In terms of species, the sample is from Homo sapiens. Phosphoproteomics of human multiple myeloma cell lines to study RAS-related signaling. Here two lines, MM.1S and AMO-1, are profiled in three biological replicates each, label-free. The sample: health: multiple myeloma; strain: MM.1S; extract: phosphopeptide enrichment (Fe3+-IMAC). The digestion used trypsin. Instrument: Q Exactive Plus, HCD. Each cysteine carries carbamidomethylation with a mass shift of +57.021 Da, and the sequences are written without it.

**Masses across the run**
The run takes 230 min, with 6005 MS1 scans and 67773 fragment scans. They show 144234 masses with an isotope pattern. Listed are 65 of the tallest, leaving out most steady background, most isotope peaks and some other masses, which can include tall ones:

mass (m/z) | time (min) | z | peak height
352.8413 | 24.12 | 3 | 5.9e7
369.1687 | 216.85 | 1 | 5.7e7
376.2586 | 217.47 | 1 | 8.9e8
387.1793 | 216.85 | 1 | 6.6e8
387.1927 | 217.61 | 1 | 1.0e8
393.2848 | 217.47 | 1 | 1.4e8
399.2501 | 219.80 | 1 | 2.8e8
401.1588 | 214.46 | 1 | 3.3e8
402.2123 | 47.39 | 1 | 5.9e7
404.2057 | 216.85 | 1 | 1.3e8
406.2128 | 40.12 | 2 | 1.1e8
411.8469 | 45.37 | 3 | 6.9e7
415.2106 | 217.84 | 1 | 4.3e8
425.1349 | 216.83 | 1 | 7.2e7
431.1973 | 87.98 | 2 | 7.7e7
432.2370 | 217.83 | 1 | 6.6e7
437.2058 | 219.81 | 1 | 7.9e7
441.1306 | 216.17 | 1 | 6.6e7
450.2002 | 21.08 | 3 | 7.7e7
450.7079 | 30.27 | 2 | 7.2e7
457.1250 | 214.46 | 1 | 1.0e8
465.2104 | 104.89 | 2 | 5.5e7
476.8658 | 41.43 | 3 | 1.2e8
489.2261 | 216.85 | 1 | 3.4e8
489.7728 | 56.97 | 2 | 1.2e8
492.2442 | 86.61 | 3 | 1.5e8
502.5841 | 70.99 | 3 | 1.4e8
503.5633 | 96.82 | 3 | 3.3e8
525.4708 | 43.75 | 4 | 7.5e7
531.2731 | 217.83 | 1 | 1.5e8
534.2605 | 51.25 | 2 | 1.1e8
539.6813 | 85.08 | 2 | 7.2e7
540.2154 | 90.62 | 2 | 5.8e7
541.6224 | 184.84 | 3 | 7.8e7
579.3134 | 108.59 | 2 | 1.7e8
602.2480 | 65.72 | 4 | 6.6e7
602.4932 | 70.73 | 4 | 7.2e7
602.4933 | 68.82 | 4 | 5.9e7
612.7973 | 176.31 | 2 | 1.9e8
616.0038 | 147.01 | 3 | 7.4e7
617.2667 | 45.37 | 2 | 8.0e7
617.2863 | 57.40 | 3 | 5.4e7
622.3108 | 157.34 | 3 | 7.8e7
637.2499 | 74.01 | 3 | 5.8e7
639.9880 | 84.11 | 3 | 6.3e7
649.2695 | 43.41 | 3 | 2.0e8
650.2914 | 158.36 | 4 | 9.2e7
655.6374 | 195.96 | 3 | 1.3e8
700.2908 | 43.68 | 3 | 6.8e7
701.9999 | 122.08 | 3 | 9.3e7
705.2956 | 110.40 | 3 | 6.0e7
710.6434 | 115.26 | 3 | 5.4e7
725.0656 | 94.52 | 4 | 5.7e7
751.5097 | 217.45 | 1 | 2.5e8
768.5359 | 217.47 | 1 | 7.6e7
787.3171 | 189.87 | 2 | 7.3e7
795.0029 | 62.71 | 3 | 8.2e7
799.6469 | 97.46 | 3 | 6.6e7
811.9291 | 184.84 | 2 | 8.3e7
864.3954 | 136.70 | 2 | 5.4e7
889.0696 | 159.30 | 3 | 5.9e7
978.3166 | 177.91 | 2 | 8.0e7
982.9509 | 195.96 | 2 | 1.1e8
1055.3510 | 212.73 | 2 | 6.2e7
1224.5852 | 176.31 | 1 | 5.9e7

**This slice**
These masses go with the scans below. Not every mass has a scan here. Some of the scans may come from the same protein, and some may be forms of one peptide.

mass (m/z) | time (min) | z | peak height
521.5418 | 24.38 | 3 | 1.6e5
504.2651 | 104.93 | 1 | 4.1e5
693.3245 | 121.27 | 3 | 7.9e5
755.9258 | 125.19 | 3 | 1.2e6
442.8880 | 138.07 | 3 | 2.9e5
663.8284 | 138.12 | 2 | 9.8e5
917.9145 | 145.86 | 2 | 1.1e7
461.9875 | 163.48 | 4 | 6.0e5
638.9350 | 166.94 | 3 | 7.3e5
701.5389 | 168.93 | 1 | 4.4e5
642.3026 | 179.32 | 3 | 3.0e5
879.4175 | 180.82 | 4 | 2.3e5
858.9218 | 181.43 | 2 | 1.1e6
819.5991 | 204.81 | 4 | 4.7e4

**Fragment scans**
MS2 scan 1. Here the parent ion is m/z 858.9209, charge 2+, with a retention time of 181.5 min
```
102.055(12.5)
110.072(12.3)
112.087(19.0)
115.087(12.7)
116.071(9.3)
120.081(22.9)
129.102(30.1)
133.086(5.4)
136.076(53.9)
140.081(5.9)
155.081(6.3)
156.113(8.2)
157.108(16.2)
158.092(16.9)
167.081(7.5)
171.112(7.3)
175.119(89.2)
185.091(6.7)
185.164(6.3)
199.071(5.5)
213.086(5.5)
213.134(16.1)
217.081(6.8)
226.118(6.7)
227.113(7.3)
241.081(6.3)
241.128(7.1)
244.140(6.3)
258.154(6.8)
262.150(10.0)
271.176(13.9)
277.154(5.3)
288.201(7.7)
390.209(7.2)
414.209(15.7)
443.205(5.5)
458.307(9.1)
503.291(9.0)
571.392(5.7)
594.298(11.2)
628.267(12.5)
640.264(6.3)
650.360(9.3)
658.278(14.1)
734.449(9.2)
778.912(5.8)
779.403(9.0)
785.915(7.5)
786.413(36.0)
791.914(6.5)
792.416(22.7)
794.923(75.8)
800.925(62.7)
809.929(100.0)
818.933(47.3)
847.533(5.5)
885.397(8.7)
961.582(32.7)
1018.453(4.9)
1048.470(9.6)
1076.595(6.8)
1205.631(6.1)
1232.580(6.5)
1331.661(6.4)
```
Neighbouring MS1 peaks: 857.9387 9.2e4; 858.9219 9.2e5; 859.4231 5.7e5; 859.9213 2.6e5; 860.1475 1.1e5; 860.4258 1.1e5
Possible identities:
1. RTSS[+79.9663]EDNLYLAVLR [0.70]
2. RTS[+79.9663]SEDNLYLAVLR [0.25]
Source protein: Isoform 4 of Plectin (PLEC, Q15149-4)
Annotation, assuming the first:
ion	m/z
E immonium	102.06
R-NH3 immonium	112.09
Y immonium	136.08
y1-H2O+	157.11
y1-NH3+	158.09
internal AV	171.11
y1+	175.12
b2-NH3+	241.13
b2+	258.15
y2-NH3+	271.18
internal LY	277.15
y2+	288.20
b4-H3PO4+	414.21
b8-H3PO4++	443.21
y4+	458.31
y5+	571.39
b6-H3PO4+	658.28
y6+	734.45
precursor-H3PO4++	809.93
y7+	847.53
b8-H3PO4+	885.40
y8+	961.58
b9-H3PO4+	1048.47
y9+	1076.60
y10+	1205.63
b11-H3PO4+	1232.58
b12-H3PO4+	1331.66

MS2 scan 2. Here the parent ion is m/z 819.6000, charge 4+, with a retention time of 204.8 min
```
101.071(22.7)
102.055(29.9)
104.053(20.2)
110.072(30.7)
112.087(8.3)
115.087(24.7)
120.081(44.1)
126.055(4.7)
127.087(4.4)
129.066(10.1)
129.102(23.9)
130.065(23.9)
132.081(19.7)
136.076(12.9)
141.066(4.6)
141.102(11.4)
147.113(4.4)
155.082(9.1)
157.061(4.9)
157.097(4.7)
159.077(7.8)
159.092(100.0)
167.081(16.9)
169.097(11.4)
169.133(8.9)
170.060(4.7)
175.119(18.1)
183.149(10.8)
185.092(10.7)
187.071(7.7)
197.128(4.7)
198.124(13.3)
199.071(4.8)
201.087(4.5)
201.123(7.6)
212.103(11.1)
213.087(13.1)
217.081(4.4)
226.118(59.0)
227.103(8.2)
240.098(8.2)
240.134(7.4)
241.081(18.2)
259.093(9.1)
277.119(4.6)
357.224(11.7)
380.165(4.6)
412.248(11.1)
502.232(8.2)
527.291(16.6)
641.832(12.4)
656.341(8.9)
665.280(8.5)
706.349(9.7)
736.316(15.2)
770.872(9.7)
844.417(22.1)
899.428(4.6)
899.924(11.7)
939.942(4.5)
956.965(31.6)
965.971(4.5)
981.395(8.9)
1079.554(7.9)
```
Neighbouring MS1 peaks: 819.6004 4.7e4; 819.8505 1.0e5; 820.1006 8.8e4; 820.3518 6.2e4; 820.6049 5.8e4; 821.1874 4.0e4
Possible identities:
1. ANHGPGMAMNWPQFEEWS[+79.9663]ADLNRTLS[+79.9663]R [0.35]
2. ANHGPGMAMNWPQFEEWSADLNRT[+79.9663]LS[+79.9663]R [0.15]
3. ANHGPGMAMNWPQFEEWS[+79.9663]ADLNRT[+79.9663]LSR [0.05]
Source protein: Protein kinase C and casein kinase substrate in neurons protein 2 (PACSIN2, Q9UNF0), if the peptide is right
Annotation, assuming the first:
ion	m/z
Q immonium	101.07
E immonium	102.06
M immonium	104.05
H immonium	110.07
R-NH3 immonium	112.09
F immonium	120.08
W immonium	159.09
y1+	175.12
internal GPG	212.10
y3-H3PO4+	357.22
b4+	380.17
b7+	665.28
b8+	736.32
b10+	981.40

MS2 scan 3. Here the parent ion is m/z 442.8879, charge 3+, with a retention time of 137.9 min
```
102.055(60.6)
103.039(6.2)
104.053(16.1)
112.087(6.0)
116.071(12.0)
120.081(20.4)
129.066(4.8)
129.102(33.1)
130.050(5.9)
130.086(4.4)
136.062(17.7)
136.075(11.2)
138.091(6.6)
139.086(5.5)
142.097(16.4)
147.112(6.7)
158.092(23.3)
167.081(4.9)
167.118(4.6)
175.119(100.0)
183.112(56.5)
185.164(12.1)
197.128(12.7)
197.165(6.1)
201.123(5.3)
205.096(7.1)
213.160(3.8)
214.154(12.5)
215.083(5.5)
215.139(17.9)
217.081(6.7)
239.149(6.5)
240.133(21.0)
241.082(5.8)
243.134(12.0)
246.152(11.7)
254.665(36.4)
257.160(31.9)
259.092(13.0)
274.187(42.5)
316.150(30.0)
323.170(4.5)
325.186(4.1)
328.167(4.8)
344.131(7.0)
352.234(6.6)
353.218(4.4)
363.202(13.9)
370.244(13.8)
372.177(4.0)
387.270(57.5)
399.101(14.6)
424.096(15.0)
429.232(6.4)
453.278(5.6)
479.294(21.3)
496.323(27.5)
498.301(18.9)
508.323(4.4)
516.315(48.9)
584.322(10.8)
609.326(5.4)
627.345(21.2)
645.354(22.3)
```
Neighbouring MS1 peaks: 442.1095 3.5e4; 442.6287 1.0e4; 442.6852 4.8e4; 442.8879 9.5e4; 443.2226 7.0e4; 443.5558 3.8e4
Possible identities:
1. KQIT[+79.9663]MEELVR [0.99]
Source protein: Isoform 4 of Plectin (PLEC, Q15149-4) (or a close relative)
Annotation:
ion	m/z
E immonium	102.06
M immonium	104.05
R-NH3 immonium	112.09
b2-H2O++	120.08
y1-NH3+	158.09
y1+	175.12
internal LV-CO	185.16
internal LV	213.16
internal EL-CO	215.14
b2-H2O+	239.15
b2-NH3+	240.13
internal EE-H2O	241.08
internal EL	243.13
b2+	257.16
internal EE	259.09
y2+	274.19
b3-H2O+	352.23
b3-NH3+	353.22
b3+	370.24
internal EEL	372.18
y3+	387.27
b4-H3PO4+	453.28
y4-H2O+	498.30
y4+	516.32
b5-H3PO4+	584.32
y5-H2O+	627.35
y5+	645.35

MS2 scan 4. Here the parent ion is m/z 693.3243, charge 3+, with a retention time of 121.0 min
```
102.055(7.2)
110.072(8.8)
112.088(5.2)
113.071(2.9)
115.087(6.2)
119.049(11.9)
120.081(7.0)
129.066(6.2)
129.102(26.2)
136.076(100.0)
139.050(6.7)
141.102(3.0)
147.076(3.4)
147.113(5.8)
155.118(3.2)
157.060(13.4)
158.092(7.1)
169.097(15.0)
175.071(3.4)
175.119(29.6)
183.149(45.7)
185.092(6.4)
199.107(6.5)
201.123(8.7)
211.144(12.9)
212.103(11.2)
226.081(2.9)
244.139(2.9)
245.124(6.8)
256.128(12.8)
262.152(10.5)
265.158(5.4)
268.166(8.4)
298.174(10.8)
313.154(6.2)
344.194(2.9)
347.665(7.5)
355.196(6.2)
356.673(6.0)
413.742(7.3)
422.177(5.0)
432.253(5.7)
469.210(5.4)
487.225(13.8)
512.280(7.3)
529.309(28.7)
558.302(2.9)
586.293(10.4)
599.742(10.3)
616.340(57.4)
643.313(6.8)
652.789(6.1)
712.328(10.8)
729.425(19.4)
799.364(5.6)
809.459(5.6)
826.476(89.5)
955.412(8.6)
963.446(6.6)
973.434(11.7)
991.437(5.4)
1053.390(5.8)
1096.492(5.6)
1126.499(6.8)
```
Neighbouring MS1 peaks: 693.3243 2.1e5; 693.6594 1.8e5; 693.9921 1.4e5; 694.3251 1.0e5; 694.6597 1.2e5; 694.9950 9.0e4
Possible identities:
1. SRSS[+79.9663]SVGSSSSYPISPAVSR [0.25]
2. SRSSS[+79.9663]VGSSSSYPISPAVSR [0.25]
3. SRS[+79.9663]SSVGSSSSYPISPAVSR [0.25]
4. S[+79.9663]RSSSVGSSSSYPISPAVSR [0.10]
Source protein: Isoform 4 of Plectin (PLEC, Q15149-4) (or a close relative)
Annotation, assuming the first:
ion	m/z
R-NH3 immonium	112.09
Y immonium	136.08
internal PA-CO	141.10
internal SS-CO	147.08
internal SS-H2O	157.06
y1-NH3+	158.09
internal PA	169.10
internal SS	175.07
y1+	175.12
internal PI-CO	183.15
internal SP	185.09
internal IS	201.12
internal PI	211.14
b2+	244.14
y2-NH3+	245.12
internal SPA	256.13
y2+	262.15
y5++	265.16
internal PAV	268.17
internal PIS	298.17
y3-NH3+	344.19
internal SPAV	355.20
y8++	413.74
y4+	432.25
b5-H3PO4+	487.23
y5-NH3+	512.28
y5+	529.31
b6-H3PO4+	586.29
y6+	616.34
b7-H3PO4+	643.31
y7+	729.43
y8+	826.48
b11-H3PO4+	991.44

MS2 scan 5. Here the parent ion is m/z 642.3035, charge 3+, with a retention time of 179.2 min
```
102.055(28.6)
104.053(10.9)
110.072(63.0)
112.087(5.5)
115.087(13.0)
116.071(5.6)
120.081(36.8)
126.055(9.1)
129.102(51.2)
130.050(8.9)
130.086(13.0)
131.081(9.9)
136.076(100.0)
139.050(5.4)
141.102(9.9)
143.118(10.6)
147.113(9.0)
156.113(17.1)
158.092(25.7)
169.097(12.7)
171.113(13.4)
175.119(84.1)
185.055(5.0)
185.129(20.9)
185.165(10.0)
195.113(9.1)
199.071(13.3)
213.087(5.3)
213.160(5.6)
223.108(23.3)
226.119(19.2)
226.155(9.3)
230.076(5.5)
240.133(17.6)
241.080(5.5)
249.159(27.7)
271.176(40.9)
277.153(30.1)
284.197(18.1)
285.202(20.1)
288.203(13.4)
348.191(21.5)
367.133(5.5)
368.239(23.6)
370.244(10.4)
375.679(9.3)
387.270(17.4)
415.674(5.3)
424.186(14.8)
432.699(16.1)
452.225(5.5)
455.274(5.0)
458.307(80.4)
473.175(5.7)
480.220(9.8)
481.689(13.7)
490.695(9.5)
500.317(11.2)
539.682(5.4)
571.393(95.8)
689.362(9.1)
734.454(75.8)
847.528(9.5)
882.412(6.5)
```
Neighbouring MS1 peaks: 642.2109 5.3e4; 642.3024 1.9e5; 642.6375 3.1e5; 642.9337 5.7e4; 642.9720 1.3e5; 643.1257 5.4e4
Possible identities:
1. KRT[+79.9663]SS[+79.9663]EDNLYLAVLR [0.55]
2. KRTS[+79.9663]S[+79.9663]EDNLYLAVLR [0.25]
3. KRT[+79.9663]S[+79.9663]SEDNLYLAVLR [0.20]
Source protein: Isoform 4 of Plectin (PLEC, Q15149-4)
Annotation, assuming the first:
ion	m/z
E immonium	102.06
R-NH3 immonium	112.09
Y immonium	136.08
internal AV-CO	143.12
y1-NH3+	158.09
internal AV	171.11
y1+	175.12
internal LA	185.13
internal VL-CO	185.17
internal VL	213.16
internal DN	230.08
internal LY-CO	249.16
y2-NH3+	271.18
internal LY	277.15
internal LAV	284.20
b2+	285.20
y2+	288.20
internal YLA	348.19
b3-H3PO4+	368.24
y3-NH3+	370.24
y3+	387.27
b4-H3PO4+	455.27
y4+	458.31
b8-H3PO4++	490.70
b8++	539.68
y5+	571.39
y6+	734.45

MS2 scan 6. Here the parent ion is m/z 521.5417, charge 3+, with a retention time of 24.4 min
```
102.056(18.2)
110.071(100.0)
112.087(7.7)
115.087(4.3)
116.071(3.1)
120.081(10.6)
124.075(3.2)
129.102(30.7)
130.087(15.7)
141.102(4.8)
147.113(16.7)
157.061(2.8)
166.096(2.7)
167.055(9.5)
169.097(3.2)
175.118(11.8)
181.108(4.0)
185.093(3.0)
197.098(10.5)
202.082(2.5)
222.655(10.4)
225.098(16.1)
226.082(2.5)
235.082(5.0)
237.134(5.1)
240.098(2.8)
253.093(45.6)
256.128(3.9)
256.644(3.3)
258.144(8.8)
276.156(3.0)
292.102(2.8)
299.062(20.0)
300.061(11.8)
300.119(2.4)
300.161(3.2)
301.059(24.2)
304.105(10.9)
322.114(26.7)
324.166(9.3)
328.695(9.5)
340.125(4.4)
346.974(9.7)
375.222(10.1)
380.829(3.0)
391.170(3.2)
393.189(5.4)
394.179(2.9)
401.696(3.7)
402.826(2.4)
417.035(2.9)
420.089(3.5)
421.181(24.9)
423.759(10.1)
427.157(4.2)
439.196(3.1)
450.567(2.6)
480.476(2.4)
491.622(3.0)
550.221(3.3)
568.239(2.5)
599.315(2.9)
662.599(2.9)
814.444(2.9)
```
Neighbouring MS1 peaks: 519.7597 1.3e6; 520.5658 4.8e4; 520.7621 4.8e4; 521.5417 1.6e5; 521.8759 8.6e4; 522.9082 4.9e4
Possible identities:
1. HDSVENS[+79.9663]DSHVEK [0.98]
Source protein: Ubiquitin carboxyl-terminal hydrolase 42 (USP42, Q9H9J4)
Annotation:
ion	m/z
E immonium	102.06
H immonium	110.07
y1-H2O+	129.10
y1-NH3+	130.09
y1+	147.11
a2+	225.10
b2-H2O+	235.08
internal HV	237.13
b2+	253.09
y4++	256.64
y2-H2O+	258.14
y2+	276.16
y5++	300.16
b3-H2O+	322.11
internal SHV	324.17
b3+	340.13
y3+	375.22
b4-H2O+	421.18
b4+	439.20
b5-H2O+	550.22
b5+	568.24
y5+	599.32

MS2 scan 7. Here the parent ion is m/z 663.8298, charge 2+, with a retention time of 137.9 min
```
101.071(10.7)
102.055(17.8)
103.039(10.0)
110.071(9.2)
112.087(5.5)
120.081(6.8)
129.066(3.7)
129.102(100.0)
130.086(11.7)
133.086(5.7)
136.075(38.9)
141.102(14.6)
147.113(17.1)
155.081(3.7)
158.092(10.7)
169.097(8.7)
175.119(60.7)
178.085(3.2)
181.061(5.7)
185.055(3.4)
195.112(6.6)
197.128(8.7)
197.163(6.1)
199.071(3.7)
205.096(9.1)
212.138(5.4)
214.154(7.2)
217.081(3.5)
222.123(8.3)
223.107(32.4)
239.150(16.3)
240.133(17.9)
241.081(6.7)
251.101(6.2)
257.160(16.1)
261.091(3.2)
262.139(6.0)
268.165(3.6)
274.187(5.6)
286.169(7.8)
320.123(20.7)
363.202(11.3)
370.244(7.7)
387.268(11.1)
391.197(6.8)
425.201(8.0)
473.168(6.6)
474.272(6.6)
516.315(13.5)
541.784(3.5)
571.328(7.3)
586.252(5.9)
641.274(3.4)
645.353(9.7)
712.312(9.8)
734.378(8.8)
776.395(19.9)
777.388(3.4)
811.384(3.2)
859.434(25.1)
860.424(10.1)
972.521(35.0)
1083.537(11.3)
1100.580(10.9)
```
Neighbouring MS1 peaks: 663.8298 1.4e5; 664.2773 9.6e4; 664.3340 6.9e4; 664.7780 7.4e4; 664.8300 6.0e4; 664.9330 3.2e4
Same neutral mass as scan 3, in a different charge state and at about the same time. Shared peaks include that scan's b2+, b3+, y1+, y2+, y3+, y4+ and y5+.
Possible identities:
1. KQIT[+79.9663]MEELVR [0.99]
Source protein: Isoform 4 of Plectin (PLEC, Q15149-4) (or a close relative)
Annotation:
ion	m/z
Q immonium	101.07
E immonium	102.06
R-NH3 immonium	112.09
y1-NH3+	158.09
y1+	175.12
b2-H2O+	239.15
b2-NH3+	240.13
b2+	257.16
y2+	274.19
b3+	370.24
y3+	387.27
y4+	516.32
y5+	645.35
y6+	776.40
y7-H3PO4+	859.43
y8-H3PO4+	972.52
y9-H3PO4+	1100.58

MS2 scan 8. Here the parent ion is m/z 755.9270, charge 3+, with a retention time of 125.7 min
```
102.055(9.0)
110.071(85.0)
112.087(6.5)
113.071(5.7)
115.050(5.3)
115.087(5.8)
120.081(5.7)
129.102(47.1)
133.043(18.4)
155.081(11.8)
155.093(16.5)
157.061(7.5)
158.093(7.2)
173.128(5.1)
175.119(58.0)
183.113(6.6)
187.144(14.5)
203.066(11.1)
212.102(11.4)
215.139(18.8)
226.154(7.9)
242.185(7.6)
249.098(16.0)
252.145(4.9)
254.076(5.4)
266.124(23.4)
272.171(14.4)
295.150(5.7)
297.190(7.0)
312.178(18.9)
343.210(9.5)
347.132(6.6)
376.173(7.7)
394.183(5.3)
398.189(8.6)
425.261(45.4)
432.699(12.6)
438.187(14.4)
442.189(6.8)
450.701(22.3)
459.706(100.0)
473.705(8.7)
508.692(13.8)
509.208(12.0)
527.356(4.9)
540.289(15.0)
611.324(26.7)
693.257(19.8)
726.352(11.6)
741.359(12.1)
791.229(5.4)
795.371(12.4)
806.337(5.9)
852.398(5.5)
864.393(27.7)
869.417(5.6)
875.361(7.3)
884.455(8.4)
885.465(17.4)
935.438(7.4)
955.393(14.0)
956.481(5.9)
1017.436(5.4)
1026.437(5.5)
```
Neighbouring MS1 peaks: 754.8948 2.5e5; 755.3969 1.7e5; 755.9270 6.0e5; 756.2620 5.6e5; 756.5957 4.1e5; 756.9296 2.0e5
Possible identities:
1. HQQDS[+79.9663]DLS[+79.9663]AACS[+79.9663]DADLHR [0.98]
Source protein: Ubiquitin carboxyl-terminal hydrolase 42 (USP42, Q9H9J4)
Annotation:
ion	m/z
H immonium	110.07
R-NH3 immonium	112.09
C(cam) immonium	133.04
y1-NH3+	158.09
y1+	175.12
b2-NH3+	249.10
b2+	266.12
y2-NH3+	295.15
y2+	312.18
b6-H3PO4++	347.13
b3-H2O+	376.17
b3+	394.18
y7-H3PO4++	398.19
y3+	425.26
b4+	509.21
y4+	540.29
y5+	611.32
b6-H3PO4+	693.26
y6+	726.35
b6+	791.23
y7-H3PO4+	795.37
b7-H3PO4+	806.34
y9-H3PO4+	1026.44

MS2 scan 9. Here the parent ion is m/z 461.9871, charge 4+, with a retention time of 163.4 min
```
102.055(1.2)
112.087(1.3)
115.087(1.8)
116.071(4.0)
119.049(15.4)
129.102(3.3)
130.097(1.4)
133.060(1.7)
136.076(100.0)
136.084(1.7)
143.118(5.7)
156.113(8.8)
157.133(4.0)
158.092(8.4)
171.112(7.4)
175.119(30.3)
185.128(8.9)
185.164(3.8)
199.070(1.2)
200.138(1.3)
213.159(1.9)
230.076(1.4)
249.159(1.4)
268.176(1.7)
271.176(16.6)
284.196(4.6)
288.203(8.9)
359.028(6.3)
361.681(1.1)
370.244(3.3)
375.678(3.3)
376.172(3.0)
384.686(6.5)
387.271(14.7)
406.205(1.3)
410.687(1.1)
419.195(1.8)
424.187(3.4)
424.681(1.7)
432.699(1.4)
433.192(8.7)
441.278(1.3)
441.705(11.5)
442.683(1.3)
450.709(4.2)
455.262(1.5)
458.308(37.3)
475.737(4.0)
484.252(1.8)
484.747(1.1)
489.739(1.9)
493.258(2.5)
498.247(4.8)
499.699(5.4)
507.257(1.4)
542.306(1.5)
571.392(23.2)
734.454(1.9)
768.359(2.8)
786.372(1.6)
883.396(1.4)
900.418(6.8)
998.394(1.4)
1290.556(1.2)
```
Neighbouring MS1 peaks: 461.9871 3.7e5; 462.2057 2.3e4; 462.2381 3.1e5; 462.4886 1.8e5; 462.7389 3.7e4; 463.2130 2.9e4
Possible identities:
1. KRTSS[+79.9663]EDNLYLAVLR [0.45]
2. KRTS[+79.9663]SEDNLYLAVLR [0.35]
3. KRT[+79.9663]SSEDNLYLAVLR [0.20]
Source protein: Isoform 4 of Plectin (PLEC, Q15149-4)
Annotation, assuming the first:
ion	m/z
E immonium	102.06
R-NH3 immonium	112.09
Y immonium	136.08
internal AV-CO	143.12
internal LA-CO	157.13
y1-NH3+	158.09
internal AV	171.11
y1+	175.12
internal LA	185.13
internal VL-CO	185.16
internal VL	213.16
internal DN	230.08
b2-NH3+	268.18
y2-NH3+	271.18
internal LAV	284.20
y2+	288.20
y3-NH3+	370.24
y3+	387.27
y4-NH3+	441.28
b7++	442.68
b8-H3PO4++	450.71
y4+	458.31
b8++	499.70
b9-H3PO4++	507.26
b5-H3PO4+	542.31
y5+	571.39
y6+	734.45
b7-H3PO4+	786.37
b8-H3PO4+	900.42
b8+	998.39

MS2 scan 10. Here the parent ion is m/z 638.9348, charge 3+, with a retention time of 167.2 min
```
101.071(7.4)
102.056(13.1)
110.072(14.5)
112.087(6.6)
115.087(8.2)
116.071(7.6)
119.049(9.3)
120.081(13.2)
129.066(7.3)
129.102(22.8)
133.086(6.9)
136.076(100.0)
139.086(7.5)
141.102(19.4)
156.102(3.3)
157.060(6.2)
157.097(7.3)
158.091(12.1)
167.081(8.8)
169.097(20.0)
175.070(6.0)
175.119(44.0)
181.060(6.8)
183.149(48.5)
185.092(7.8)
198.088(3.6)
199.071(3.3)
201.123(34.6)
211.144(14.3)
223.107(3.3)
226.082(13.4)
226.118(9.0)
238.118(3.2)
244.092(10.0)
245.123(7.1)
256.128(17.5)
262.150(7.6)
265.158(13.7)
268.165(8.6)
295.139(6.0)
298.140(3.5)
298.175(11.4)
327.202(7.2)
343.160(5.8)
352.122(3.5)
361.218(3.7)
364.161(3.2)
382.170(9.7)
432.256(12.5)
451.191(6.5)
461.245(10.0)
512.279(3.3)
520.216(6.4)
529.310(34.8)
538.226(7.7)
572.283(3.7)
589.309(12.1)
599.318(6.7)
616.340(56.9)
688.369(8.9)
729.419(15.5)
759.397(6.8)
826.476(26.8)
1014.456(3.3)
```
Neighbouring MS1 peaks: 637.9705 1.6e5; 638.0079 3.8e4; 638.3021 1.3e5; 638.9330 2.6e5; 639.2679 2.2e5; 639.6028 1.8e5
Possible identities:
1. SSSVGS[+79.9663]SSS[+79.9663]YPISPAVSR [0.15]
2. SSSVGSS[+79.9663]SS[+79.9663]YPISPAVSR [0.15]
3. SSS[+79.9663]VGSSSS[+79.9663]YPISPAVSR [0.15]
4. SSSVGSSS[+79.9663]S[+79.9663]YPISPAVSR [0.10]
Source protein: Isoform 4 of Plectin (PLEC, Q15149-4) (or a close relative), if the peptide is right
Annotation, assuming the first:
ion	m/z
R-NH3 immonium	112.09
internal VG-CO	129.10
Y immonium	136.08
internal PA-CO	141.10
b2-H2O+	157.06
internal VG	157.10
y1-NH3+	158.09
internal SP-H2O	167.08
internal PA	169.10
b2+	175.07
y1+	175.12
internal PI-CO	183.15
internal SP	185.09
internal IS	201.12
internal PI	211.14
internal SPA-H2O	238.12
b3-H2O+	244.09
y2-NH3+	245.12
internal SPA	256.13
y2+	262.15
y5++	265.16
internal PAV	268.17
internal PIS	298.18
b4-H2O+	343.16
y3+	361.22
y4+	432.26
y5-NH3+	512.28
y5+	529.31
y6-NH3+	599.32
y6+	616.34
y7+	729.42
y8+	826.48

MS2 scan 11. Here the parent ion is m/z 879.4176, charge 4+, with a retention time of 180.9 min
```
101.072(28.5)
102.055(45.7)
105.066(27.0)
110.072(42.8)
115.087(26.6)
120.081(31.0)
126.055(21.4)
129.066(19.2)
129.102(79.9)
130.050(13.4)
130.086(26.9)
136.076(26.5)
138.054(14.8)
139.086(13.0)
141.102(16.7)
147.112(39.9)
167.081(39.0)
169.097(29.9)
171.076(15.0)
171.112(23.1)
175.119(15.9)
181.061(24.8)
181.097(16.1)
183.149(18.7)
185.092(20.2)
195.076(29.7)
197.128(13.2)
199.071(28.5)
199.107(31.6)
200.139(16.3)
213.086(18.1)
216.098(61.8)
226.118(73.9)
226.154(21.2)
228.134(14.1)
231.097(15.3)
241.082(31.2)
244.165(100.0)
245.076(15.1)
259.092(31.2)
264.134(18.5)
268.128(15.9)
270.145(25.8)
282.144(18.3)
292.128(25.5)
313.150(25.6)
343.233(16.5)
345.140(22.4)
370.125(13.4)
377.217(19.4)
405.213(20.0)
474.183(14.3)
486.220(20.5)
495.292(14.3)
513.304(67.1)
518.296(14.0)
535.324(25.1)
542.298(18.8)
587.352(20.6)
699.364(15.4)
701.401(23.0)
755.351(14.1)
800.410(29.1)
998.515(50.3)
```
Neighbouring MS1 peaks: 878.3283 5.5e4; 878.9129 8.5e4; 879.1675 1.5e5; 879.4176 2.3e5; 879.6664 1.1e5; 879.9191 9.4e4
Possible identities:
1. SQEELS[+79.9663]PSPPLLNPSTPQSTESQPTTGEPATPK isolated at M+2 [0.55]
2. SQEELSPS[+79.9663]PPLLNPSTPQSTESQPTTGEPATPK isolated at M+2 [0.25]
Source protein: MSL complex subunit 3 (MSL3, Q8N5Y2), if the peptide is right
Annotation, assuming the first:
ion	m/z
Q immonium	101.07
E immonium	102.06
y1-H2O+	129.10
y1-NH3+	130.09
y1+	147.11
b2-NH3+	199.07
b2+	216.10
y2-H2O+	226.15
y2+	244.17
internal PSP-H2O	264.13
internal PAT	270.15
internal PSP	282.14
internal PQS	313.15
b3+	345.14
b4+	474.18
internal PTTGE	486.22
y5-H2O+	495.29
y5+	513.30
internal PPLLN	535.32
y7+	699.36
y8+	800.41
y10+	998.52

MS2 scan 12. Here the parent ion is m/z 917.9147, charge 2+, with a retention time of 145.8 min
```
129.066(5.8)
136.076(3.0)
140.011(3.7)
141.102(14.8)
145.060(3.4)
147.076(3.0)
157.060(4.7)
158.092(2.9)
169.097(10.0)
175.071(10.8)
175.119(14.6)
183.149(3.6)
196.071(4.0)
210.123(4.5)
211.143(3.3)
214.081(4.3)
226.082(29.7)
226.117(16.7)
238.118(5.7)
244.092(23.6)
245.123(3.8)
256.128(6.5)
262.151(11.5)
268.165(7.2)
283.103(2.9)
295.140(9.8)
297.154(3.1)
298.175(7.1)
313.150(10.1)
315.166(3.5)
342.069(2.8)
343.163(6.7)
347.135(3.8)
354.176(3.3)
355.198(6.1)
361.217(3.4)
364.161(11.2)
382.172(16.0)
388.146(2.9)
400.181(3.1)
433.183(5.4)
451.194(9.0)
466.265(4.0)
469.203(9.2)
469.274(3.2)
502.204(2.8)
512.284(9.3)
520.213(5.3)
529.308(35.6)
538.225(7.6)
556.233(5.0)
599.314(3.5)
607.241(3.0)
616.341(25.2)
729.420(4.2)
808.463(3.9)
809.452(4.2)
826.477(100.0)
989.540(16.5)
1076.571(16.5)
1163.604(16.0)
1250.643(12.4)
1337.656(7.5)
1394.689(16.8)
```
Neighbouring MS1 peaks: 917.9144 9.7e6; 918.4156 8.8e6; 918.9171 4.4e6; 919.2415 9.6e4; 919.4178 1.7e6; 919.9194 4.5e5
Possible identities:
1. SSS[+79.9663]VGSSSSYPISPAVSR [0.80]
2. SS[+79.9663]SVGSSSSYPISPAVSR [0.10]
Source protein: Isoform 4 of Plectin (PLEC, Q15149-4) (or a close relative)
Annotation, assuming the first:
ion	m/z
Y immonium	136.08
internal PA-CO	141.10
internal GS	145.06
a2+	147.08
b2-H2O+	157.06
y1-NH3+	158.09
internal PA	169.10
b2+	175.07
y1+	175.12
internal PI-CO	183.15
internal PI	211.14
internal SPA-H2O	238.12
b3-H3PO4+	244.09
y2-NH3+	245.12
internal SPA	256.13
y2+	262.15
internal PAV	268.17
internal PIS	298.18
b3+	342.07
b4-H3PO4+	343.16
internal SPAV	355.20
y3+	361.22
b5-H3PO4+	400.18
internal PISPA	466.27
y5-NH3+	512.28
y5+	529.31
y6-NH3+	599.31
y6+	616.34
y7+	729.42
y8-H2O+	808.46
y8-NH3+	809.45
y8+	826.48
y9+	989.54
y10+	1076.57
y11+	1163.60
y12+	1250.64
y13+	1337.66
y14+	1394.69

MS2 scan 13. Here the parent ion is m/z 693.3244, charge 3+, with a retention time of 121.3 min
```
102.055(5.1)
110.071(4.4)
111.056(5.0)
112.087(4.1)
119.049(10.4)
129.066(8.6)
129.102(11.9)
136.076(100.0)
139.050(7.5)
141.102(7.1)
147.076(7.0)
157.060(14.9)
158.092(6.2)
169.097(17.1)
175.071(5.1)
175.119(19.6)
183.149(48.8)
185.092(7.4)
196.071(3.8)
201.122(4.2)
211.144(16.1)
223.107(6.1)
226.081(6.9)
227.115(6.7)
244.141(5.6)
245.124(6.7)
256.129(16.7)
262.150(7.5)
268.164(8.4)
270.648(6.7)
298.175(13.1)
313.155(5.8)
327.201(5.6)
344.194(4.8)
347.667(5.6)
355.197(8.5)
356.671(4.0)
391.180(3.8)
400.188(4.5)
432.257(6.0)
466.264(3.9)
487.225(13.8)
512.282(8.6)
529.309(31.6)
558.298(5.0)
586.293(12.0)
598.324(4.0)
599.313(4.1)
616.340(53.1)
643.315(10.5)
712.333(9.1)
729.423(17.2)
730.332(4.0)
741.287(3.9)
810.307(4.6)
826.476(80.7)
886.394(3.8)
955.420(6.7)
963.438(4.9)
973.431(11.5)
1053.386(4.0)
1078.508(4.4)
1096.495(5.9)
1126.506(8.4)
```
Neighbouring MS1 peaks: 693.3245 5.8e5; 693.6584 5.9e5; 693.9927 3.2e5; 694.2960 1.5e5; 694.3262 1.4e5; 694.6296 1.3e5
Possible identities:
1. SRS[+79.9663]SSVGSSSSYPISPAVSR [0.40]
2. SRSS[+79.9663]SVGSSSSYPISPAVSR [0.30]
3. SRSSS[+79.9663]VGSSSSYPISPAVSR [0.25]
Source protein: Isoform 4 of Plectin (PLEC, Q15149-4) (or a close relative)
Annotation, assuming the first:
ion	m/z
R-NH3 immonium	112.09
Y immonium	136.08
internal PA-CO	141.10
internal SS-CO	147.08
internal SS-H2O	157.06
y1-NH3+	158.09
internal PA	169.10
internal SS	175.07
y1+	175.12
internal PI-CO	183.15
internal SP	185.09
internal IS	201.12
internal PI	211.14
b2-NH3+	227.12
b2+	244.14
y2-NH3+	245.12
internal SPA	256.13
y2+	262.15
internal PAV	268.16
internal PIS	298.18
y3-NH3+	344.19
internal SPAV	355.20
y4+	432.26
internal PISPA	466.26
b5-H3PO4+	487.23
y5-NH3+	512.28
y5+	529.31
b6-H3PO4+	586.29
y6-H2O+	598.32
y6-NH3+	599.31
y6+	616.34
b7-H3PO4+	643.32
y7+	729.42
b7+	741.29
b8-H2O+	810.31
y8+	826.48

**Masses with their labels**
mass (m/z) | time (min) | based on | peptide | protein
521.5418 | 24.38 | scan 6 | HDSVENS[+79.9663]DSHVEK | USP42
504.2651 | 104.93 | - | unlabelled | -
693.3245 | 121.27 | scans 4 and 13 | SRS[+79.9663]SSVGSSSSYPISPAVSR (site uncertain) | PLEC (or a close relative)
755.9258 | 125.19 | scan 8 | HQQDS[+79.9663]DLS[+79.9663]AACS[+79.9663]DADLHR | USP42
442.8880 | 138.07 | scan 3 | KQIT[+79.9663]MEELVR | PLEC (or a close relative)
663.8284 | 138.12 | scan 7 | KQIT[+79.9663]MEELVR | PLEC (or a close relative)
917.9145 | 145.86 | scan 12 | SSS[+79.9663]VGSSSSYPISPAVSR (site uncertain) | PLEC (or a close relative)
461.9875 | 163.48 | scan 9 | KRTSS[+79.9663]EDNLYLAVLR (site uncertain) | PLEC
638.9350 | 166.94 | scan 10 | SSSVGS[+79.9663]SSS[+79.9663]YPISPAVSR (only a guess) | PLEC (or a close relative), if the peptide is right
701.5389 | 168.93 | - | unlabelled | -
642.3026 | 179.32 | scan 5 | KRT[+79.9663]SS[+79.9663]EDNLYLAVLR (site uncertain) | PLEC
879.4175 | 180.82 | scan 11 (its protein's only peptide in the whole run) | SQEELS[+79.9663]PSPPLLNPSTPQSTESQPTTGEPATPK isolated at M+2 (uncertain) | MSL3, if the peptide is right (rests on one peptide)
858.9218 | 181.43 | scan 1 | RTSS[+79.9663]EDNLYLAVLR (site uncertain) | PLEC
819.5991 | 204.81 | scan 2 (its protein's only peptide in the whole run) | ANHGPGMAMNWPQFEEWS[+79.9663]ADLNRTLS[+79.9663]R (only a guess) | PACSIN2, if the peptide is right (rests on one peptide)

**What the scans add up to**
- Scans 1, 3, 4, 5, 7, 9, 12 and 13: 5 peptides of Isoform 4 of Plectin (PLEC, Q15149-4). These scans cover residues 17-31, 3890-3899 and 4245-4264 of its 4547 residues. 3 of the peptides could also come from a close relative. Scan 10 may belong here too.
- Scans 6 and 8: 2 peptides of Ubiquitin carboxyl-terminal hydrolase 42 (USP42, Q9H9J4). These scans cover residues 1164-1176 and 1215-1232 of its 1324 residues.